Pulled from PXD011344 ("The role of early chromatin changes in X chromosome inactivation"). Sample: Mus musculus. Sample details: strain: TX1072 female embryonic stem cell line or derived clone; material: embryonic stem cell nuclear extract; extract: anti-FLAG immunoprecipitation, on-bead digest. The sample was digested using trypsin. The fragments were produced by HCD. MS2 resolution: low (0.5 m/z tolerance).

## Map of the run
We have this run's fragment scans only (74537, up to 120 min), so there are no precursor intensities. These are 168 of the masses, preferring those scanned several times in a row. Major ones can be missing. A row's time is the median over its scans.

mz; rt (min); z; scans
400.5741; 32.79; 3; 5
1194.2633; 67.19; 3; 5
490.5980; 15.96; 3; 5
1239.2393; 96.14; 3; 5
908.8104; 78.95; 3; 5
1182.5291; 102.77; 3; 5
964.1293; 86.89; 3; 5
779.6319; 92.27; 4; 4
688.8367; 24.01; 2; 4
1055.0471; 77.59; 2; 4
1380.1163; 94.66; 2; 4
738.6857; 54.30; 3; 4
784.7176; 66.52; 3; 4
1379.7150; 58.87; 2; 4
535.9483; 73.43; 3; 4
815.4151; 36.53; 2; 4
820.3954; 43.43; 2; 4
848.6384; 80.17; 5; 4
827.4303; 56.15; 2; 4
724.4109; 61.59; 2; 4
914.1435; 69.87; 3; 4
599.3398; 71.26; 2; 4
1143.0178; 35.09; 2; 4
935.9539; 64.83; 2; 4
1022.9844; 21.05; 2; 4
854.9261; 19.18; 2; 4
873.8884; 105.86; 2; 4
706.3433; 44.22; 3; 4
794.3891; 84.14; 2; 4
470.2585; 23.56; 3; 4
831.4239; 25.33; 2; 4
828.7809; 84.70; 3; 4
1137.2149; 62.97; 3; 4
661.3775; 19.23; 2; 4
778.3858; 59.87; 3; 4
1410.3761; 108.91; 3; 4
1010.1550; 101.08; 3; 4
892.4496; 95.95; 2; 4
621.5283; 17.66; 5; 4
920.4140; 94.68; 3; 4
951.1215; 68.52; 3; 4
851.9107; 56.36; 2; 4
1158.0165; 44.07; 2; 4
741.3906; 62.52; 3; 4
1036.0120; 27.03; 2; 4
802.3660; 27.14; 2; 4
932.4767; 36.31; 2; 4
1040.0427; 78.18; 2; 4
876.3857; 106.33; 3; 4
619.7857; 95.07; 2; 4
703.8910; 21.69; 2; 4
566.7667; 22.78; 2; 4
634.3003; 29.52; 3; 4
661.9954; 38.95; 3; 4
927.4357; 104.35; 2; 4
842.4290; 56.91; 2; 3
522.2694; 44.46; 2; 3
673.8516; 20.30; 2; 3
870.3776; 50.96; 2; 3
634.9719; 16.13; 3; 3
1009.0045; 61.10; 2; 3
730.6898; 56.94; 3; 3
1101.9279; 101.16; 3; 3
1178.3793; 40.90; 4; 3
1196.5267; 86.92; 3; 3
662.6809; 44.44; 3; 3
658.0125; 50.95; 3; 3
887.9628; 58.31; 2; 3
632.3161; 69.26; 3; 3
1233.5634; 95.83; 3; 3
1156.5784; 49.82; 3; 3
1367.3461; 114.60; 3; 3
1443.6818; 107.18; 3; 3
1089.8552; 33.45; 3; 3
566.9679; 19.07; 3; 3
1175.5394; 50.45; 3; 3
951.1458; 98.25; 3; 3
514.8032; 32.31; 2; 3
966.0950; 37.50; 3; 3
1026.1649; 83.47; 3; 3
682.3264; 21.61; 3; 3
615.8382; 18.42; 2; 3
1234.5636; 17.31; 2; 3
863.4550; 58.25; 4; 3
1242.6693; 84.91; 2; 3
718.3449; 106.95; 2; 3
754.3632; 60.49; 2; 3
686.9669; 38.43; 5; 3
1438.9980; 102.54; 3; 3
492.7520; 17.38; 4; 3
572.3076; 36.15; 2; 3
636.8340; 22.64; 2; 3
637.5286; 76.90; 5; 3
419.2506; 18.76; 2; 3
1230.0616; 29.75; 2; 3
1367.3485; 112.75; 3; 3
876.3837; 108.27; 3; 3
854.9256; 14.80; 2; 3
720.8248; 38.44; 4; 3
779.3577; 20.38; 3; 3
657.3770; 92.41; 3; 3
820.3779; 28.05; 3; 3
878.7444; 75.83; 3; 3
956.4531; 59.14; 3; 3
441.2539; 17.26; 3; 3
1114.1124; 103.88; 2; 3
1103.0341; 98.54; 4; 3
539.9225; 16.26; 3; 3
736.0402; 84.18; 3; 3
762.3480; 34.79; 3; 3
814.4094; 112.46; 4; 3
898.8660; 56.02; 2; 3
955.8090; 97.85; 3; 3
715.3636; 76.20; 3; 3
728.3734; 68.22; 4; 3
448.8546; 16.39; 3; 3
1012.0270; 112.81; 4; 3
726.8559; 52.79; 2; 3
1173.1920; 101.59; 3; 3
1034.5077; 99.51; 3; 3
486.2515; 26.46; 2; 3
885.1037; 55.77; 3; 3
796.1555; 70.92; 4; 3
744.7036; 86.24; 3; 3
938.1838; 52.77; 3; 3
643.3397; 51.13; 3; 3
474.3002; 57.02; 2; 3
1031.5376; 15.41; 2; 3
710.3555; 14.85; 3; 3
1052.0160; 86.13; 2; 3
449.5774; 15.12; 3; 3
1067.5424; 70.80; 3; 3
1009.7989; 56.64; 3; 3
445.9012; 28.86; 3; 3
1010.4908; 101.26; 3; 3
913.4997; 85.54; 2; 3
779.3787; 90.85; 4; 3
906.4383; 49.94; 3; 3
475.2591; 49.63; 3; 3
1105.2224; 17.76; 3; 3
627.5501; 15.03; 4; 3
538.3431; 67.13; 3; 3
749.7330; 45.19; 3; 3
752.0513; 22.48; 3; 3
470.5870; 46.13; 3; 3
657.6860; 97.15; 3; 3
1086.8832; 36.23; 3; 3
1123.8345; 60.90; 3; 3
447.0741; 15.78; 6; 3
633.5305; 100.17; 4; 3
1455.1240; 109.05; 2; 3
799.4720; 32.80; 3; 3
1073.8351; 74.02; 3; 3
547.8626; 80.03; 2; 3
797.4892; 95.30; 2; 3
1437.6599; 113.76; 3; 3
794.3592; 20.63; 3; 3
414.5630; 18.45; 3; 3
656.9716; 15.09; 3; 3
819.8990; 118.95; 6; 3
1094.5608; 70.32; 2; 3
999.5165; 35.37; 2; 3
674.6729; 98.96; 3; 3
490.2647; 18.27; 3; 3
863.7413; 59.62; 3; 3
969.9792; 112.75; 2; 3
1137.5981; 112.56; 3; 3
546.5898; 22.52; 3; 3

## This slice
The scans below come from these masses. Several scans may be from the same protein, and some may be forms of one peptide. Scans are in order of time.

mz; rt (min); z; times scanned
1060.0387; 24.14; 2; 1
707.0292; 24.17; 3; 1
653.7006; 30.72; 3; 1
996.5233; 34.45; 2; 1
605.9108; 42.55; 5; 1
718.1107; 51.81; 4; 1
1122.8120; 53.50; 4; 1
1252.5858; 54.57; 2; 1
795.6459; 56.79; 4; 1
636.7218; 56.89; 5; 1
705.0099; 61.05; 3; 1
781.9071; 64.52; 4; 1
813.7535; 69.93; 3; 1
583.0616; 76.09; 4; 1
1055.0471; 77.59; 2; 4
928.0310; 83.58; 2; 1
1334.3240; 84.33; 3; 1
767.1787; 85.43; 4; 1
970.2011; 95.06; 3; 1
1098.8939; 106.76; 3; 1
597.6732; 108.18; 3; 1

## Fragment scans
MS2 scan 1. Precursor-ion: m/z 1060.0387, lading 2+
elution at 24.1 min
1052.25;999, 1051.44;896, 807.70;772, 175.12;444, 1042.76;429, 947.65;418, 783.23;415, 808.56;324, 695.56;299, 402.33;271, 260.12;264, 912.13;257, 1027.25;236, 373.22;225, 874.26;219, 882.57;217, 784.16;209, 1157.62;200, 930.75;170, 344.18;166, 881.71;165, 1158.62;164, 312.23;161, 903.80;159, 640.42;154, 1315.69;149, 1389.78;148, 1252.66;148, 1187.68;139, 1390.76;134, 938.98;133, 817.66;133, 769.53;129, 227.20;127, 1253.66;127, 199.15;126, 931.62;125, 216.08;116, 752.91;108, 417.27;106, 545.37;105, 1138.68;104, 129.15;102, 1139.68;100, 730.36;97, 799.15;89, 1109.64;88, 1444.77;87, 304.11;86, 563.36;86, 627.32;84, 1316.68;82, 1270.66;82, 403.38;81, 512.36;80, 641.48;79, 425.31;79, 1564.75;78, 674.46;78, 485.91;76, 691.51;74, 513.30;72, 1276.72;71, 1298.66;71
What it could be:
  MQILEDHNKQLESQLHR, 99%
From: Utrophin (Utrn, E9Q6R7)
Assignments: y1 (175.12) | y2 (312.23) | y3 (425.31) | y5 (640.42) | y6 (769.53) | y7 (882.57) | y9 (1138.68) | y10 (1252.66) | y11 (1389.78) | y11++ (695.56) | y12++ (752.91) | y13++ (817.66) | y14++ (874.26) | y15++ (930.75) | b2 (260.12) | b3 (373.22) | b6 (730.36) | b9 (1109.64) | parent-H2O++ (1051.44) | y5 M+1 (641.48) | y10 M+1 (1253.66) | y11 M+1 (1390.76)

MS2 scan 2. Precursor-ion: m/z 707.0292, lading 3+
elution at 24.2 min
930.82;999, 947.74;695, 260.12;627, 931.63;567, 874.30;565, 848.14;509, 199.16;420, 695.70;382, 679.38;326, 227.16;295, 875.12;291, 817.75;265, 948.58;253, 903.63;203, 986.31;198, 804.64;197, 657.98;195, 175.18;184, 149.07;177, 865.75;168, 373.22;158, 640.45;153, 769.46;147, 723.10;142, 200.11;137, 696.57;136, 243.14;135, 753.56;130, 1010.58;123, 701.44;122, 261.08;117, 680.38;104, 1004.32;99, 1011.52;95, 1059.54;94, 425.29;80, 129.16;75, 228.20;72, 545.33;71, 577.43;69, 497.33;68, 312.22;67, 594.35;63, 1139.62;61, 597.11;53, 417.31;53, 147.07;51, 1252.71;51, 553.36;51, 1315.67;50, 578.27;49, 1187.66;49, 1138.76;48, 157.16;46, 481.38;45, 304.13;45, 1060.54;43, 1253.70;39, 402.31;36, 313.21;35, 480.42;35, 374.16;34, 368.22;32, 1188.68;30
Same neutral mass as scan 1, in a different charge state and at about the same time. Recurring here: scan 1's y5, y6, y9, y10, y11++, y13++, y14++ and y15++.
What it could be:
  MQILEDHNKQLESQLHR, 99%
From: Utrophin (Utrn, E9Q6R7)
Assignments: y1 (175.18) | y2 (312.22) | y3 (425.29) | y4 (553.36) | y5 (640.45) | y6 (769.46) | y8 (1010.58) | y9 (1138.76) | y10 (1252.71) | y11++ (695.70) | y13++ (817.75) | y13+++ (545.33) | y14++ (874.30) | y15++ (930.82) | b2 (260.12) | b3 (373.22) | b14++ (848.14) | b2-NH3 (243.14) | parent-H2O+++ (701.44) | b3 M+1 (374.16) | y8 M+1 (1011.52) | y10 M+1 (1253.70)

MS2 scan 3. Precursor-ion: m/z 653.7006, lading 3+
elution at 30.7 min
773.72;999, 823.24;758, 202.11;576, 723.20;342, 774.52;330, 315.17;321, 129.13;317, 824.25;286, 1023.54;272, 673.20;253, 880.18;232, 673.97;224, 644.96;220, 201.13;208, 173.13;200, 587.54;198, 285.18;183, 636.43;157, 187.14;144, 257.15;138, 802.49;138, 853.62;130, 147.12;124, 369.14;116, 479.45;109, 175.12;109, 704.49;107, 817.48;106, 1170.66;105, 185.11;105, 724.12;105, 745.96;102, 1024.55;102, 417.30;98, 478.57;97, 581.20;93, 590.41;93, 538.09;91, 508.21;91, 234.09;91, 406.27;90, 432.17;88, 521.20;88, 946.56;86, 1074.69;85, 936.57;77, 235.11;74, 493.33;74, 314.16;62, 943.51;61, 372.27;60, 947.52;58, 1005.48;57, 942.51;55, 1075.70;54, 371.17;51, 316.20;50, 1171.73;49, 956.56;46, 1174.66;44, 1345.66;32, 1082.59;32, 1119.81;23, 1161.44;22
What it could be:
  SNIVTVGDVKEINKTVSR, 99%
From: Utrophin (Utrn, E9Q6R7)
Assignments: y1 (175.12) | y5 (590.41) | y6 (704.49) | y7 (817.48) | y8 (946.56) | y9 (1074.69) | y9++ (538.09) | y10++ (587.54) | y11++ (644.96) | y12 (1345.66) | y12++ (673.20) | y13++ (723.20) | y14++ (773.72) | y15++ (823.24) | y17++ (936.57) | b2 (202.11) | b3 (315.17) | b2-NH3 (185.11) | y8 M+1 (947.52) | y9 M+1 (1075.70)

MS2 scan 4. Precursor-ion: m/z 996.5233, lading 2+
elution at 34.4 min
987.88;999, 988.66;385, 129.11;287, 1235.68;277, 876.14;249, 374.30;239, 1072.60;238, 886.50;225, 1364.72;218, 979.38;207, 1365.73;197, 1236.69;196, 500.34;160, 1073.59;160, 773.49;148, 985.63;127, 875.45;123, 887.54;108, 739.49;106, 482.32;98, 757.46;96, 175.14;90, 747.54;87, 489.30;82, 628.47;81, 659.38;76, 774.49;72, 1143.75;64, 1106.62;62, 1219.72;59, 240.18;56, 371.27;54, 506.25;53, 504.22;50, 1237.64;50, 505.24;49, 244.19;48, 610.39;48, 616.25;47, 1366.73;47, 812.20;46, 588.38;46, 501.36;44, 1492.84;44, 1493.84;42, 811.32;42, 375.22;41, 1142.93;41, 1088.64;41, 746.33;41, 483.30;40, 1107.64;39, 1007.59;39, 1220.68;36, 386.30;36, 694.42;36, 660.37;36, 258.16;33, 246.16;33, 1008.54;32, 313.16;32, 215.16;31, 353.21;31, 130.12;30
What it could be:
  ELKEKEYSVLNAVDQAR, 99%
From: Utrophin (Utrn, E9Q6R7)
Assignments: y1 (175.14) | y2 (246.16) | y3 (374.30) | y4 (489.30) | y5 (588.38) | y6 (659.38) | y7 (773.49) | y8 (886.50) | y9 (985.63) | y10 (1072.60) | y11 (1235.68) | y12 (1364.72) | y13 (1492.84) | y15++ (875.45) | b3 (371.27) | b4 (500.34) | b5 (628.47) | b6 (757.46) | b8 (1007.59) | b9 (1106.62) | b10 (1219.72) | b3-H2O (353.21) | b4-H2O (482.32) | b5-H2O (610.39) | b6-H2O (739.49) | b9-H2O (1088.64) | a2 (215.16) | parent-H2O++ (987.88) | y3 M+1 (375.22) | b4 M+1 (501.36) | y6 M+1 (660.37) | y7 M+1 (774.49) | y8 M+1 (887.54) | y10 M+1 (1073.59) | b9 M+1 (1107.64) | b10 M+1 (1220.68) | y11 M+1 (1236.69) | y12 M+1 (1365.73) | y13 M+1 (1493.84)

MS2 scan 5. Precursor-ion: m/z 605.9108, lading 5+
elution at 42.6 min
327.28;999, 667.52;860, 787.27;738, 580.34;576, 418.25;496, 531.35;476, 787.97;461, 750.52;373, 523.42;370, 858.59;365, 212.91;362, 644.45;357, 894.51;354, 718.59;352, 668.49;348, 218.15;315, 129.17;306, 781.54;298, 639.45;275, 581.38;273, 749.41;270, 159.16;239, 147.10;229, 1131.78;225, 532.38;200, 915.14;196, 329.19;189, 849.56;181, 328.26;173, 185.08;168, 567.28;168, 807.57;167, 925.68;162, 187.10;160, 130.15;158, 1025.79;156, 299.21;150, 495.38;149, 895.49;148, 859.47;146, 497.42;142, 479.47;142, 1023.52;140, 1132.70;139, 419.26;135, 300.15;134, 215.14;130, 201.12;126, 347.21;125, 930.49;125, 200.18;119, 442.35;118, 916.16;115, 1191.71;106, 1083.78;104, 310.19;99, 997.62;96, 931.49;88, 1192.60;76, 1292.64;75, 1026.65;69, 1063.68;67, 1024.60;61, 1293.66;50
What it could be:
  RGLPVGSPPDSIVSPHHTSEDSELIAEAK, 99%
From: Utrophin (Utrn, E9Q6R7)
Assignments: y1 (147.10) | y2 (218.15) | y3 (347.21) | y4 (418.25) | y5 (531.35) | y6 (644.45) | y12 (1292.64) | y17++ (925.68) | y19++ (1025.79) | y21++ (1131.78) | y22+++ (787.27) | b3 (327.28) | b4++ (212.91) | b5 (523.42) | b6 (580.34) | b7 (667.52) | b11 (1063.68) | b21++ (1083.78) | y2-H2O (200.18) | y2-NH3 (201.12) | y3-H2O (329.19) | b3-NH3 (310.19) | b17-H2O++ (858.59) | a3 (299.21) | a5 (495.38) | a7 (639.45) | a1 or y1-H2O (129.17) | b23++ or y11 (1191.71) | y4 M+1 (419.26) | b6 M+1 (581.38) | b7 M+1 (668.49) | y12 M+1 (1293.66)

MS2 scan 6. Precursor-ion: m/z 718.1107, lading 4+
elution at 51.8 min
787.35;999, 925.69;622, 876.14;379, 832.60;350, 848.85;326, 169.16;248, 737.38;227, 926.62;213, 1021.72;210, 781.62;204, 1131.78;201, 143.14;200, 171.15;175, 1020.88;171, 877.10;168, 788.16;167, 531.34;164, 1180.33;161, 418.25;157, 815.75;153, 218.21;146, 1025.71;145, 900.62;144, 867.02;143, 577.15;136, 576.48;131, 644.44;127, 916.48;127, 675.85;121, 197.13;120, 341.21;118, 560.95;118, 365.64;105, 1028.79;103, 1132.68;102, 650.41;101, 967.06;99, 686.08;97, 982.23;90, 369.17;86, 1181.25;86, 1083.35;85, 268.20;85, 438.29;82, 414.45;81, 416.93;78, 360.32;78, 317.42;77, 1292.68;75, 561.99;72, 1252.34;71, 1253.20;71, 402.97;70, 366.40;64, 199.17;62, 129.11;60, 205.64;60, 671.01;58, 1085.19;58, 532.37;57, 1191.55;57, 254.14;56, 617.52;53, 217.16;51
Compared with scan 5, this peptide measures about 156.10 Da lighter. The peaks in common include scan 5's y4, y5, y6, y12, y17++, y19++, y21++ and y22+++. Moved by the same mass: scan 5's b3 to 171.15 (b2 here).
What it could be:
  GLPVGSPPDSIVSPHHTSEDSELIAEAK, 99%
From: Utrophin (Utrn, E9Q6R7)
Assignments: y2 (218.21) | y4 (418.25) | y5 (531.34) | y6 (644.44) | y11 (1191.55) | y12 (1292.68) | y15++ (832.60) | y16++ (876.14) | y17++ (925.69) | y17+++ (617.52) | y18++ (982.23) | y19++ (1025.71) | y20++ (1083.35) | y21++ (1131.78) | y22++ (1180.33) | y22+++ (787.35) | y24++ (1252.34) | y26+++ (900.62) | b2 (171.15) | b3 (268.20) | b20+++ (671.01) | y1-H2O (129.11) | y16-H2O++ (867.02) | y17-H2O++ (916.48) | a2 (143.14) | y5 M+1 (532.37)

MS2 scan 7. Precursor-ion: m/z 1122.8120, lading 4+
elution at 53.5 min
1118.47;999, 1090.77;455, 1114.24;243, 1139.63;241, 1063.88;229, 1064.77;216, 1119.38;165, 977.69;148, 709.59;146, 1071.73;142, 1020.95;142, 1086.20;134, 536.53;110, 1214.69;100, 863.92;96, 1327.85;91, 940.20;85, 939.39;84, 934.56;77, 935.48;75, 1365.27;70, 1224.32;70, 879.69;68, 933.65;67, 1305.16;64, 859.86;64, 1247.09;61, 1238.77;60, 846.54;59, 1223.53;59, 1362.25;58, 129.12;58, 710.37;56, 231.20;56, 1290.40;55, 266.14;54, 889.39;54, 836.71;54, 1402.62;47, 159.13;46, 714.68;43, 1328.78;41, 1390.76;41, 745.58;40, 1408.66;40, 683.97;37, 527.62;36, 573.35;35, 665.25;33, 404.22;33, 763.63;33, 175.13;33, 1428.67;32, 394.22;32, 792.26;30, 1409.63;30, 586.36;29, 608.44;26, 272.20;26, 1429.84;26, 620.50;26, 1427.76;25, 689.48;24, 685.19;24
What it could be: unassigned

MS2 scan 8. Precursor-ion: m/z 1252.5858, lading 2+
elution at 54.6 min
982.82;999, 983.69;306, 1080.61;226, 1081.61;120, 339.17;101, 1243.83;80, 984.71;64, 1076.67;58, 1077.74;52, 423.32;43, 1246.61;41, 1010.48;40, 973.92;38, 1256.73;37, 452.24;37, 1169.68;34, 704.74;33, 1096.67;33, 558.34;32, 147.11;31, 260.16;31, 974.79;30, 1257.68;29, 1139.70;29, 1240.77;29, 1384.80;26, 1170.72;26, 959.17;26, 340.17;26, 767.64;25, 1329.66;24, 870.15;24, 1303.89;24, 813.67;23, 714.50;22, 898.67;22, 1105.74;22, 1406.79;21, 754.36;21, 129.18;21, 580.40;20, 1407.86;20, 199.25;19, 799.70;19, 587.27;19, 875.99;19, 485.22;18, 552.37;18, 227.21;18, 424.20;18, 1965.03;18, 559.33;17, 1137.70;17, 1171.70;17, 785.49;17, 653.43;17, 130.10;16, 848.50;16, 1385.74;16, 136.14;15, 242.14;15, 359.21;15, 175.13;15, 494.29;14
What it could be:
  LLEEYSGDDTRNVEETTEYLK, 90%
From: Utrophin (Utrn, E9Q6R7)
Assignments: y1 (147.11) | y2 (260.16) | y3 (423.32) | y4 (552.37) | y5 (653.43) | y6 (754.36) | y17++ (1010.48) | y19++ (1139.70) | b2 (227.21) | b4 (485.22) | y1-H2O (129.18) | b3-NH3 (339.17) | parent-H2O++ (1243.83) | imm Y (136.14)

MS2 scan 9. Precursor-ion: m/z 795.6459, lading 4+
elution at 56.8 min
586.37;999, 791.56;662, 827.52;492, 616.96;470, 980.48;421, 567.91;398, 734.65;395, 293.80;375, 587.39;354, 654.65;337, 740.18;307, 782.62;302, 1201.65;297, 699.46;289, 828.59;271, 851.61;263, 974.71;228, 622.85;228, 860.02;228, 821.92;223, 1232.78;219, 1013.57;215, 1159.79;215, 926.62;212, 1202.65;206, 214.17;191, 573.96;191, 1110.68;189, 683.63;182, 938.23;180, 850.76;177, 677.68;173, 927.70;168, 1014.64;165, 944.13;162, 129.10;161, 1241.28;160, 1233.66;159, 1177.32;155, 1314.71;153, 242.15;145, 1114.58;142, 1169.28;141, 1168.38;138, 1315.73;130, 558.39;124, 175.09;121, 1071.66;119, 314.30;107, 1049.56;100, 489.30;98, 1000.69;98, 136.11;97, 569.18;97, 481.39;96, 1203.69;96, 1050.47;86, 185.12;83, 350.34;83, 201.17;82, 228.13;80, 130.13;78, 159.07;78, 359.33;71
What it could be:
  QLQEAHRDFGPSSQHFLSTSVQLPWQR, 90%
From: Utrophin (Utrn, E9Q6R7)
Assignments: y1 (175.09) | y3 (489.30) | y4 (586.37) | y4++ (293.80) | y5 (699.46) | y5++ (350.34) | y6 (827.52) | y7 (926.62) | y8 (1013.57) | y9 (1114.58) | y10 (1201.65) | y11 (1314.71) | y25+++ (980.48) | b2 (242.15) | b15++ (860.02) | b15+++ (573.96) | b16+++ (622.85) | b21++ (1177.32) | b22++ (1241.28) | b14-H2O++ (782.62) | a2 (214.17) | imm W (159.07) | y4 M+1 (587.39) | y6 M+1 (828.59) | y8 M+1 (1014.64) | y10 M+1 (1202.65) | y11 M+1 (1315.73)

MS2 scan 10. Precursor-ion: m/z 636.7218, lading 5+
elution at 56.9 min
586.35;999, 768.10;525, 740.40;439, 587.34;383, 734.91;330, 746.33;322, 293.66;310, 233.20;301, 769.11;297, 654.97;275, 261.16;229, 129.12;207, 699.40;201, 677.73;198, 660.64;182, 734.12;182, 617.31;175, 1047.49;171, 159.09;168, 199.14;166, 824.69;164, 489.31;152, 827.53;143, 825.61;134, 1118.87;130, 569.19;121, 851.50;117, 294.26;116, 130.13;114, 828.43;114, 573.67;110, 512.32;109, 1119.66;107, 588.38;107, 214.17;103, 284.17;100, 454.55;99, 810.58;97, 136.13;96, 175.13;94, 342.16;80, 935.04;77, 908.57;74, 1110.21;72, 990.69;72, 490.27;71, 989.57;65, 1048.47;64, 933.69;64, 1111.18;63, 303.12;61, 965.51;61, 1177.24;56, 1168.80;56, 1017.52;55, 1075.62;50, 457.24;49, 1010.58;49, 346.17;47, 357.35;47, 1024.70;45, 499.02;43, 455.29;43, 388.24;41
The same neutral mass as scan 9, at another charge and at about the same time. The peaks in common include scan 9's b21++, y1, y3, y4, y4++, y5 and y6.
What it could be:
  QLQEAHRDFGPSSQHFLSTSVQLPWQR, 99%
From: Utrophin (Utrn, E9Q6R7)
Assignments: y1 (175.13) | y2 (303.12) | y3 (489.31) | y4 (586.35) | y4++ (293.66) | y5 (699.40) | y6 (827.53) | y19+++ (734.91) | b16++ (933.69) | b17+++ (660.64) | b21++ (1177.24) | y7-H2O (908.57) | b18-H2O++ (1024.70) | a2 (214.17) | a3 (342.16) | imm W (159.09) | y4 M+1 (587.34)

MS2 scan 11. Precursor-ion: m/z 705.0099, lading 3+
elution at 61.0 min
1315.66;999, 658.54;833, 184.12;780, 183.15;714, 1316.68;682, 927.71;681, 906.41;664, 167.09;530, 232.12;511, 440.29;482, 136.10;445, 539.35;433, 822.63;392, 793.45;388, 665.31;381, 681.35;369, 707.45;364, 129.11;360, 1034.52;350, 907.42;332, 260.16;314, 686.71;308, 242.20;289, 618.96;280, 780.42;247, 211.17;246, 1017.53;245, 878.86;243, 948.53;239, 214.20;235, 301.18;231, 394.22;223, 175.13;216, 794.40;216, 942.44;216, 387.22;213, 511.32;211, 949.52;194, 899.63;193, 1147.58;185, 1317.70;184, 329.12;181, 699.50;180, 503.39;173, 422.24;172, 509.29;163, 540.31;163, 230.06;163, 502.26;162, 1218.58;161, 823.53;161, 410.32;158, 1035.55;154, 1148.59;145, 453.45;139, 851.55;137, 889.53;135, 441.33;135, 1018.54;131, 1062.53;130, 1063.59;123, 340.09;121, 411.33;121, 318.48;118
What it could be:
  QMPIGGDVPALQLQYDHCK, 99%
From: Utrophin (Utrn, E9Q6R7)
Assignments: y3 (387.22) | y4 (502.26) | y5 (665.31) | y6 (793.45) | y7 (906.41) | y8 (1034.52) | y9 (1147.58) | y10 (1218.58) | y11 (1315.66) | y11++ (658.54) | y15++ (822.63) | y16++ (878.86) | y17++ (927.71) | y17+++ (618.96) | b2 (260.16) | y1-H2O (129.11) | y7-NH3 (889.53) | y8-NH3 (1017.53) | b2-H2O (242.20) | b3-NH3 (340.09) | b5-H2O (509.29) | b7-H2O (681.35) | b8-H2O (780.42) | b10-H2O (948.53) | b11-NH3 (1062.53) | a3 (329.12) | a2 or y2-H2O (232.12) | imm Y (136.10) | y6 M+1 (794.40) | y7 M+1 (907.42) | y8-NH3 M+1 (1018.54) | y8 M+1 (1035.55) | y9 M+1 (1148.59) | y11 M+1 (1316.68)

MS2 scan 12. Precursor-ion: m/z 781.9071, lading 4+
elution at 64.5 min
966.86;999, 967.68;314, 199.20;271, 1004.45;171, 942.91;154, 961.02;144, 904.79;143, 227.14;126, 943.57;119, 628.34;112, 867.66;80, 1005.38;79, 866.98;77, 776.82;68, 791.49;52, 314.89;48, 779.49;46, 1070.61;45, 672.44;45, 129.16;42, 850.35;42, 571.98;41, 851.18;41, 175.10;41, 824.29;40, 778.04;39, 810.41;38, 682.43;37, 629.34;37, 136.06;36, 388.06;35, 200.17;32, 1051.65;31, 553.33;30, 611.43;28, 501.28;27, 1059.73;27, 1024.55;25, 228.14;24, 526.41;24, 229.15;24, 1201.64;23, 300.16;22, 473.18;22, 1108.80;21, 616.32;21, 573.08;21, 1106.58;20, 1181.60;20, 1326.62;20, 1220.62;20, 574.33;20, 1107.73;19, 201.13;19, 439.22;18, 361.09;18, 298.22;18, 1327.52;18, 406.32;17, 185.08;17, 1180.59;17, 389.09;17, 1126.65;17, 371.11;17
What it could be:
  IIADLEEEQRNLQVEYEQLKEQHLR at M+1, 95%
From: Utrophin (Utrn, E9Q6R7)
Assignments: y1 (175.10) | y4 (553.33) | y5 (682.43) | y6 (810.41) | y8 (1051.65) | y10++ (672.44) | y13++ (850.35) | y21+++ (904.79) | y22+++ (942.91) | y23+++ (966.86) | y24+++ (1004.45) | b2 (227.14) | b3 (298.22) | b13++ (776.82) | b9-NH3 (1024.55) | a2 (199.20) | imm Y (136.06)

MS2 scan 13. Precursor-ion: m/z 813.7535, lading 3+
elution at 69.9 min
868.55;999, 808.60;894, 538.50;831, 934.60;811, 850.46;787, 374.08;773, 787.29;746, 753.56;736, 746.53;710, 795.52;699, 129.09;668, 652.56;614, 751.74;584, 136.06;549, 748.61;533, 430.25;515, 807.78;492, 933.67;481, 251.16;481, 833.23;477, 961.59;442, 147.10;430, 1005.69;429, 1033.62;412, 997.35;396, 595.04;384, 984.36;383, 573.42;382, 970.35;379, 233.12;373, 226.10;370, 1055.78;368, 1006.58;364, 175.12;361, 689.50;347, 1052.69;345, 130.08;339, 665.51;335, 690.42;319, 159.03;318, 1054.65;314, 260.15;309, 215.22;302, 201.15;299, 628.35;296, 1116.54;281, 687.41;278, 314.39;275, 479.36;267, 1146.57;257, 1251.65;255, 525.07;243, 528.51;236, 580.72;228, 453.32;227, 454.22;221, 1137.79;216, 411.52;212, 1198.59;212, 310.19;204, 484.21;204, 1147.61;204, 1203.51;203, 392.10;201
What it could be:
  ADLEQRHPQLDCVFTLAQNLK, 99%
From: Utrophin (Utrn, E9Q6R7)
Assignments: y1 (147.10) | y2 (260.15) | y5 (573.42) | y8 (934.60) | y9 (1033.62) | y11 (1251.65) | y14++ (795.52) | y16+++ (628.35) | y19+++ (751.74) | b7 (850.46) | b9++ (538.50) | b10++ (595.04) | b11++ (652.56) | b13++ (753.56) | b18+++ (689.50) | y1-H2O (129.09) | y4-H2O (484.21) | a2 (159.03) | parent-H2O+++ (807.78)

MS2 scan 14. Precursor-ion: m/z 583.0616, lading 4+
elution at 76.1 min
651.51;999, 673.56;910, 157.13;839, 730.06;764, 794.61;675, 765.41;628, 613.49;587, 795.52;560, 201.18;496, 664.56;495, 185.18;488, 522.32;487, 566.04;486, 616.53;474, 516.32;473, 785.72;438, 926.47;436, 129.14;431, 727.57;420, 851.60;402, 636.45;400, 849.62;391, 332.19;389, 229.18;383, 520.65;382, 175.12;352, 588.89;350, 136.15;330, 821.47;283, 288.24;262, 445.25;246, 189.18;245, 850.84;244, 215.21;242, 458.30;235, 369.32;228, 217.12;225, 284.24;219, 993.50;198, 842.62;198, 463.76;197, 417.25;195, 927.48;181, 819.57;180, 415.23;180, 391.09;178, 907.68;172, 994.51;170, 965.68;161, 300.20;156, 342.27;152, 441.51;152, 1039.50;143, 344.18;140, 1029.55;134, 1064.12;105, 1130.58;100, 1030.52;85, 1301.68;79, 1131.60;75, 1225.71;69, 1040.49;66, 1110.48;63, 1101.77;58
What it could be:
  ALCLDLLELNTTNEVFKQHK, 99%
From: Utrophin (Utrn, E9Q6R7)
Assignments: y2 (284.24) | y5++ (344.18) | y7++ (458.30) | y8 (1029.55) | y9 (1130.58) | y9++ (566.04) | y10++ (616.53) | y11++ (673.56) | y12++ (730.06) | y13++ (794.61) | y15++ (907.68) | b2 (185.18) | b3 (288.24) | b5 (516.32) | y1-H2O (129.14) | y4-H2O (522.32) | y18-H2O++ (1064.12) | a2 (157.13) | y8 M+1 (1030.52) | y9 M+1 (1131.60)

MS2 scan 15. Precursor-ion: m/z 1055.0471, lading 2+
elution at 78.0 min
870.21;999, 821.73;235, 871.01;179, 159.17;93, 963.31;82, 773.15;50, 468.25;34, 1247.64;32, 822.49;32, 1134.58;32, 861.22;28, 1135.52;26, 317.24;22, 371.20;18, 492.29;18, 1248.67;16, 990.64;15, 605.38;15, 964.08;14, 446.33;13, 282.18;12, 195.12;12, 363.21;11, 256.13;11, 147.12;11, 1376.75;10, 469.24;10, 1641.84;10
What it could be: no reliable match

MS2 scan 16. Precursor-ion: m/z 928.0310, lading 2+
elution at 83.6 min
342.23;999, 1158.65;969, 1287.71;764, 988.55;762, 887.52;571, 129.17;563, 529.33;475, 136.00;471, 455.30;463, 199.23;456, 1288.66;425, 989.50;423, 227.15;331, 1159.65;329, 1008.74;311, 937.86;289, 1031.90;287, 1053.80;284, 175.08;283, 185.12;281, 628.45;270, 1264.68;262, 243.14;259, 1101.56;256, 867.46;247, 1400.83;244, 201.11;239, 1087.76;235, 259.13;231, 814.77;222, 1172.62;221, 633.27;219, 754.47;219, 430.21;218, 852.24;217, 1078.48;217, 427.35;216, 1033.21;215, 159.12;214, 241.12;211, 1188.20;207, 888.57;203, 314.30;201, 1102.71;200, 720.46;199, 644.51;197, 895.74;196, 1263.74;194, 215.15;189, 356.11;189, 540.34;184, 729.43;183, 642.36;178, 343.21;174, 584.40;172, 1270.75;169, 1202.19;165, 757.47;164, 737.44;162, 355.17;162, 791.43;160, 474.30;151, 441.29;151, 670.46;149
What it could be:
  LLDLLEGLTGTSLPKER, 99%
From: Utrophin (Utrn, E9Q6R7)
Assignments: y1 (175.08) | y4 (529.33) | y5 (642.36) | y6 (729.43) | y8 (887.52) | y9 (988.55) | y10 (1101.56) | y11 (1158.65) | y12 (1287.71) | y12++ (644.51) | y13 (1400.83) | y14++ (757.47) | b2 (227.15) | b3 (342.23) | b4 (455.30) | b7 (754.47) | b8 (867.46) | b7-NH3 (737.44) | a2 (199.23) | a3 (314.30) | a4 (427.35) | a5 (540.34) | y8 M+1 (888.57) | y9 M+1 (989.50) | y10 M+1 (1102.71) | y11 M+1 (1159.65) | y12 M+1 (1288.66)

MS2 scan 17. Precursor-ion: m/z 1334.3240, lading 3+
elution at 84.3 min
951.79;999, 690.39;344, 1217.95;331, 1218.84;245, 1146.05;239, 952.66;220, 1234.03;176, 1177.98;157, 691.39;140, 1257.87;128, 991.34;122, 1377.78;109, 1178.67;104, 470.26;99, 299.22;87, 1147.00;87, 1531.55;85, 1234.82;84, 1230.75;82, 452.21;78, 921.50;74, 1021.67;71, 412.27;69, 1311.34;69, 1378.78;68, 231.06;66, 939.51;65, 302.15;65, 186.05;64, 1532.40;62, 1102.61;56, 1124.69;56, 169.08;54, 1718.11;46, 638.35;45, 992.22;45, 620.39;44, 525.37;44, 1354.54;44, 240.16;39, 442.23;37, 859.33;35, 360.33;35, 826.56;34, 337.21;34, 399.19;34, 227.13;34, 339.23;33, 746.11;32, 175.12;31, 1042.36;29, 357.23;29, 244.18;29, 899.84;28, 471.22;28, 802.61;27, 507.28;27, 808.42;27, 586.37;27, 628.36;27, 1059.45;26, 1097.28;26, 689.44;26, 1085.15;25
What it could be:
  TEAPAPASTIPQESWPGPTTPSPTSRPPWAVDPAFAER at M+1, 25%
From: PDZ and LIM domain protein 7 (Pdlim7, Q3TJD7), if the peptide is right
Assignments: y1 (175.12) | y6 (690.39) | y18++ (991.34) | y23++ (1217.95) | y28++ (1531.55) | y33+++ (1177.98) | y35+++ (1234.03) | b2 (231.06) | b3 (302.15) | b4 (399.19) | b5 (470.26) | b7 (638.35) | b9 (826.56) | b10 (939.51) | b22++ (1102.61) | y3-H2O (357.23) | b5-H2O (452.21) | b7-H2O (620.39) | b9-H2O (808.42) | b10-H2O (921.50) | a5 (442.23) | b5 M+1 (471.22) | y6 M+1 (691.39)

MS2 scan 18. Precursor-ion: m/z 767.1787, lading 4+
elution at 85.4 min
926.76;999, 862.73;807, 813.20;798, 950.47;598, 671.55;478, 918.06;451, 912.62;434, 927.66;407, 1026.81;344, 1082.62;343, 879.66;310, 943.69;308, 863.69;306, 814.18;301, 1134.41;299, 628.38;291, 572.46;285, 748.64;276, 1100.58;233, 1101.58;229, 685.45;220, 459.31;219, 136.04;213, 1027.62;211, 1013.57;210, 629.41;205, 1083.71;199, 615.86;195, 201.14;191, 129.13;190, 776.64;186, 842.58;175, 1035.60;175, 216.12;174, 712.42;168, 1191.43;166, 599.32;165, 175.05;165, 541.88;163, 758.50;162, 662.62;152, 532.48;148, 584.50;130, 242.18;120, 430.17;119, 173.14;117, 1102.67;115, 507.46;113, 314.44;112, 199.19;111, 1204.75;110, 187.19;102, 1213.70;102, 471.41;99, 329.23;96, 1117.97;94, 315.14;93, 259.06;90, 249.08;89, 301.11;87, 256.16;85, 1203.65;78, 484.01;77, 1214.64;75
What it could be:
  RLLSELDDASLQVENVREQAIILVNAR at M+1, 95%
From: Utrophin (Utrn, E9Q6R7)
Assignments: y1 (175.05) | y4 (459.31) | y5 (572.46) | y6 (685.45) | y13++ (748.64) | y14++ (813.20) | y15++ (862.73) | y16++ (926.76) | y18++ (1026.81) | b5 (599.32) | b6 (712.42) | b9 (1013.57) | b9++ (507.46) | b10 (1100.58) | b11 (1213.70) | b12++ (671.55) | b15++ (842.58) | b20++ (1134.41) | b10-H2O (1082.62) | b14-H2O++ (776.64) | a1 (129.13) | a2 (242.18) | b10-H2O M+1 (1083.71) | b11 M+1 (1214.64)

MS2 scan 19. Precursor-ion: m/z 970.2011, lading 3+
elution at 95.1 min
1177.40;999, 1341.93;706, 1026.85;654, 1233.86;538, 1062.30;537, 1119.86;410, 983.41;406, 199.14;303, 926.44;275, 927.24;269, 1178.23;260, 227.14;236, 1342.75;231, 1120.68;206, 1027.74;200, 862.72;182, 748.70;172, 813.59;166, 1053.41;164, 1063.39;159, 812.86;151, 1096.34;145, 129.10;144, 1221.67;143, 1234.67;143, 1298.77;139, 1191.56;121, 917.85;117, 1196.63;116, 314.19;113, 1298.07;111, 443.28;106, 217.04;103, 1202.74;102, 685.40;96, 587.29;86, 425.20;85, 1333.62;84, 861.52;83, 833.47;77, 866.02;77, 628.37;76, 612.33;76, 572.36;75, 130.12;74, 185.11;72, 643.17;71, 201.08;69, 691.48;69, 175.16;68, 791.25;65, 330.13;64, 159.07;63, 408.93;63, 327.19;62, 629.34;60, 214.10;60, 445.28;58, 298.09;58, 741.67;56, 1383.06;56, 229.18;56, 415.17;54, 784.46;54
What it could be:
  LLSELDDASLQVENVREQAIILVNAR, 99%
From: Utrophin (Utrn, E9Q6R7)
Assignments: y1 (175.16) | y5 (572.36) | y6 (685.40) | y12++ (691.48) | y13++ (748.70) | y14++ (812.86) | y15++ (862.72) | y17++ (983.41) | y18++ (1026.85) | y19++ (1062.30) | y20++ (1119.86) | y21++ (1177.40) | y22++ (1233.86) | y23++ (1298.07) | y23+++ (866.02) | y24++ (1341.93) | b2 (227.14) | b3 (314.19) | b4 (443.28) | y2-NH3 (229.18) | b4-H2O (425.20) | a2 (199.14) | a4 (415.17) | b9-H2O or y16++ (926.44)

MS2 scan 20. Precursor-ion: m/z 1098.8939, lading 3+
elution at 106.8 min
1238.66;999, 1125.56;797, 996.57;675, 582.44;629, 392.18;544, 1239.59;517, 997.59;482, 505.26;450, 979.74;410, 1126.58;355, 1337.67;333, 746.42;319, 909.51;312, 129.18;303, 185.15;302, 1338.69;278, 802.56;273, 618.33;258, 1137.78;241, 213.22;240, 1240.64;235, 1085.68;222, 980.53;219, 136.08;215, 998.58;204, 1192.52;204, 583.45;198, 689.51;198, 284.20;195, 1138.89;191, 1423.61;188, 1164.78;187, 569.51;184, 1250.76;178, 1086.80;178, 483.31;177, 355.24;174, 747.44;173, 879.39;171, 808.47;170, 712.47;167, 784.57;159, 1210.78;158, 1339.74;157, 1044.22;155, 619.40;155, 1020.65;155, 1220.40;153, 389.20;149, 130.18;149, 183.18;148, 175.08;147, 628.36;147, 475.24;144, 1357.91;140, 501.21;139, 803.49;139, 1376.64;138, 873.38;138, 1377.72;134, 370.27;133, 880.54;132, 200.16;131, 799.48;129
What it could be:
  LVAAKVPSGGQELTSEFNEVLESYQLLCNR, 99%
From: Utrophin (Utrn, E9Q6R7)
Assignments: y1 (175.08) | y3 (392.18) | y4 (505.26) | y5 (618.33) | y6 (746.42) | y7 (909.51) | y8 (996.57) | y9 (1125.56) | y10 (1238.66) | y11 (1337.67) | b2 (213.22) | b3 (284.20) | b4 (355.24) | b5 (483.31) | b6 (582.44) | b12 (1137.78) | b12++ (569.51) | b13 (1250.76) | b16++ (784.57) | b19++ (979.74) | b21++ (1085.68) | a2 (185.15) | imm Y (136.08) | b6 M+1 (583.45) | y6 M+1 (747.44) | y8 M+1 (997.59) | y9 M+1 (1126.58) | b12 M+1 (1138.89) | y10 M+1 (1239.59) | y11 M+1 (1338.69)

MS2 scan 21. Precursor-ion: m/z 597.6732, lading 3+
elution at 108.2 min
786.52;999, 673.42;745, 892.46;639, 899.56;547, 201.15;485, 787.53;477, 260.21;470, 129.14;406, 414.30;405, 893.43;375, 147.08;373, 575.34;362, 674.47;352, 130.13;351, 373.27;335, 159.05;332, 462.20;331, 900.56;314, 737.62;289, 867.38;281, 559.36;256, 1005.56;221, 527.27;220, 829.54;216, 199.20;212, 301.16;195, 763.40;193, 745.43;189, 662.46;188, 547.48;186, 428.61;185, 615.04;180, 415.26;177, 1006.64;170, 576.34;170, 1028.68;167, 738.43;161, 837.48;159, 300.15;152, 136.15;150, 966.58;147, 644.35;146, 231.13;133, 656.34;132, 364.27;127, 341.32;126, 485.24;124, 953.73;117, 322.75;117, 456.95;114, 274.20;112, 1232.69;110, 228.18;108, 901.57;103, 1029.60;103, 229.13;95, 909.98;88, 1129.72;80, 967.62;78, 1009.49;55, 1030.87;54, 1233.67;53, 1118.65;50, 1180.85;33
What it could be:
  KFDAISTELLNWILK, 99%
From: Utrophin (Utrn, E9Q6R7)
Assignments: y1 (147.08) | y2 (260.21) | y3 (373.27) | y4 (559.36) | y5 (673.42) | y6 (786.52) | y7 (899.56) | y8 (1028.68) | y9 (1129.72) | b4 (462.20) | b5 (575.34) | b6 (662.46) | b7 (763.40) | b8 (892.46) | b9 (1005.56) | b10 (1118.65) | b11 (1232.69) | y1-H2O (129.14) | b6-H2O (644.35) | b7-H2O (745.43) | y5-NH3 or y11-H2O++ (656.34) | imm W (159.05) | b5 M+1 (576.34) | y5 M+1 (674.47) | y6 M+1 (787.53) | b8 M+1 (893.43) | y7 M+1 (900.56) | b9 M+1 (1006.64) | y8 M+1 (1029.60) | b11 M+1 (1233.67)

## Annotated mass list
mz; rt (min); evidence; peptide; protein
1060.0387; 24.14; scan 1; MQILEDHNKQLESQLHR; Utrn
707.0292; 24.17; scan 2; MQILEDHNKQLESQLHR; Utrn
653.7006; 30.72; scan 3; SNIVTVGDVKEINKTVSR; Utrn
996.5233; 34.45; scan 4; ELKEKEYSVLNAVDQAR; Utrn
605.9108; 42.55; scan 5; RGLPVGSPPDSIVSPHHTSEDSELIAEAK; Utrn
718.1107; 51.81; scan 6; GLPVGSPPDSIVSPHHTSEDSELIAEAK; Utrn
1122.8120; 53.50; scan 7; unknown; -
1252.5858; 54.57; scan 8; LLEEYSGDDTRNVEETTEYLK; Utrn
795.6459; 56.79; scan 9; QLQEAHRDFGPSSQHFLSTSVQLPWQR; Utrn
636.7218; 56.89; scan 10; QLQEAHRDFGPSSQHFLSTSVQLPWQR; Utrn
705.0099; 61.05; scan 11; QMPIGGDVPALQLQYDHCK; Utrn
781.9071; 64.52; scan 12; IIADLEEEQRNLQVEYEQLKEQHLR at M+1; Utrn
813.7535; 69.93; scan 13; ADLEQRHPQLDCVFTLAQNLK; Utrn
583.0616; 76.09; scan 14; ALCLDLLELNTTNEVFKQHK; Utrn
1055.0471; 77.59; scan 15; unknown; -
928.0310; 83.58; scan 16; LLDLLEGLTGTSLPKER; Utrn
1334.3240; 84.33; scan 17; TEAPAPASTIPQESWPGPTTPSPTSRPPWAVDPAFAER at M+1 (only a guess); Pdlim7, if the peptide is right
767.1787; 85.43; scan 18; RLLSELDDASLQVENVREQAIILVNAR at M+1; Utrn
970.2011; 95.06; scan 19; LLSELDDASLQVENVREQAIILVNAR; Utrn
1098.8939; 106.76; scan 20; LVAAKVPSGGQELTSEFNEVLESYQLLCNR; Utrn
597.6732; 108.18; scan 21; KFDAISTELLNWILK; Utrn

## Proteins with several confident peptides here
- Scans 1, 2, 3, 4, 5, 6, 8, 9, 10, 11, 12, 13, 14, 16, 18, 19, 20 and 21: 16 peptides of Utrophin (Utrn, E9Q6R7). These scans cover residues 66-82, 691-705, 1191-1220, 1692-1718, 2249-2266, 2272-2292, 2399-2419, 2583-2601, 2606-2622, 2792-2818, 2873-2892, 3264-3317 and 3330-3346 of its 3430 residues.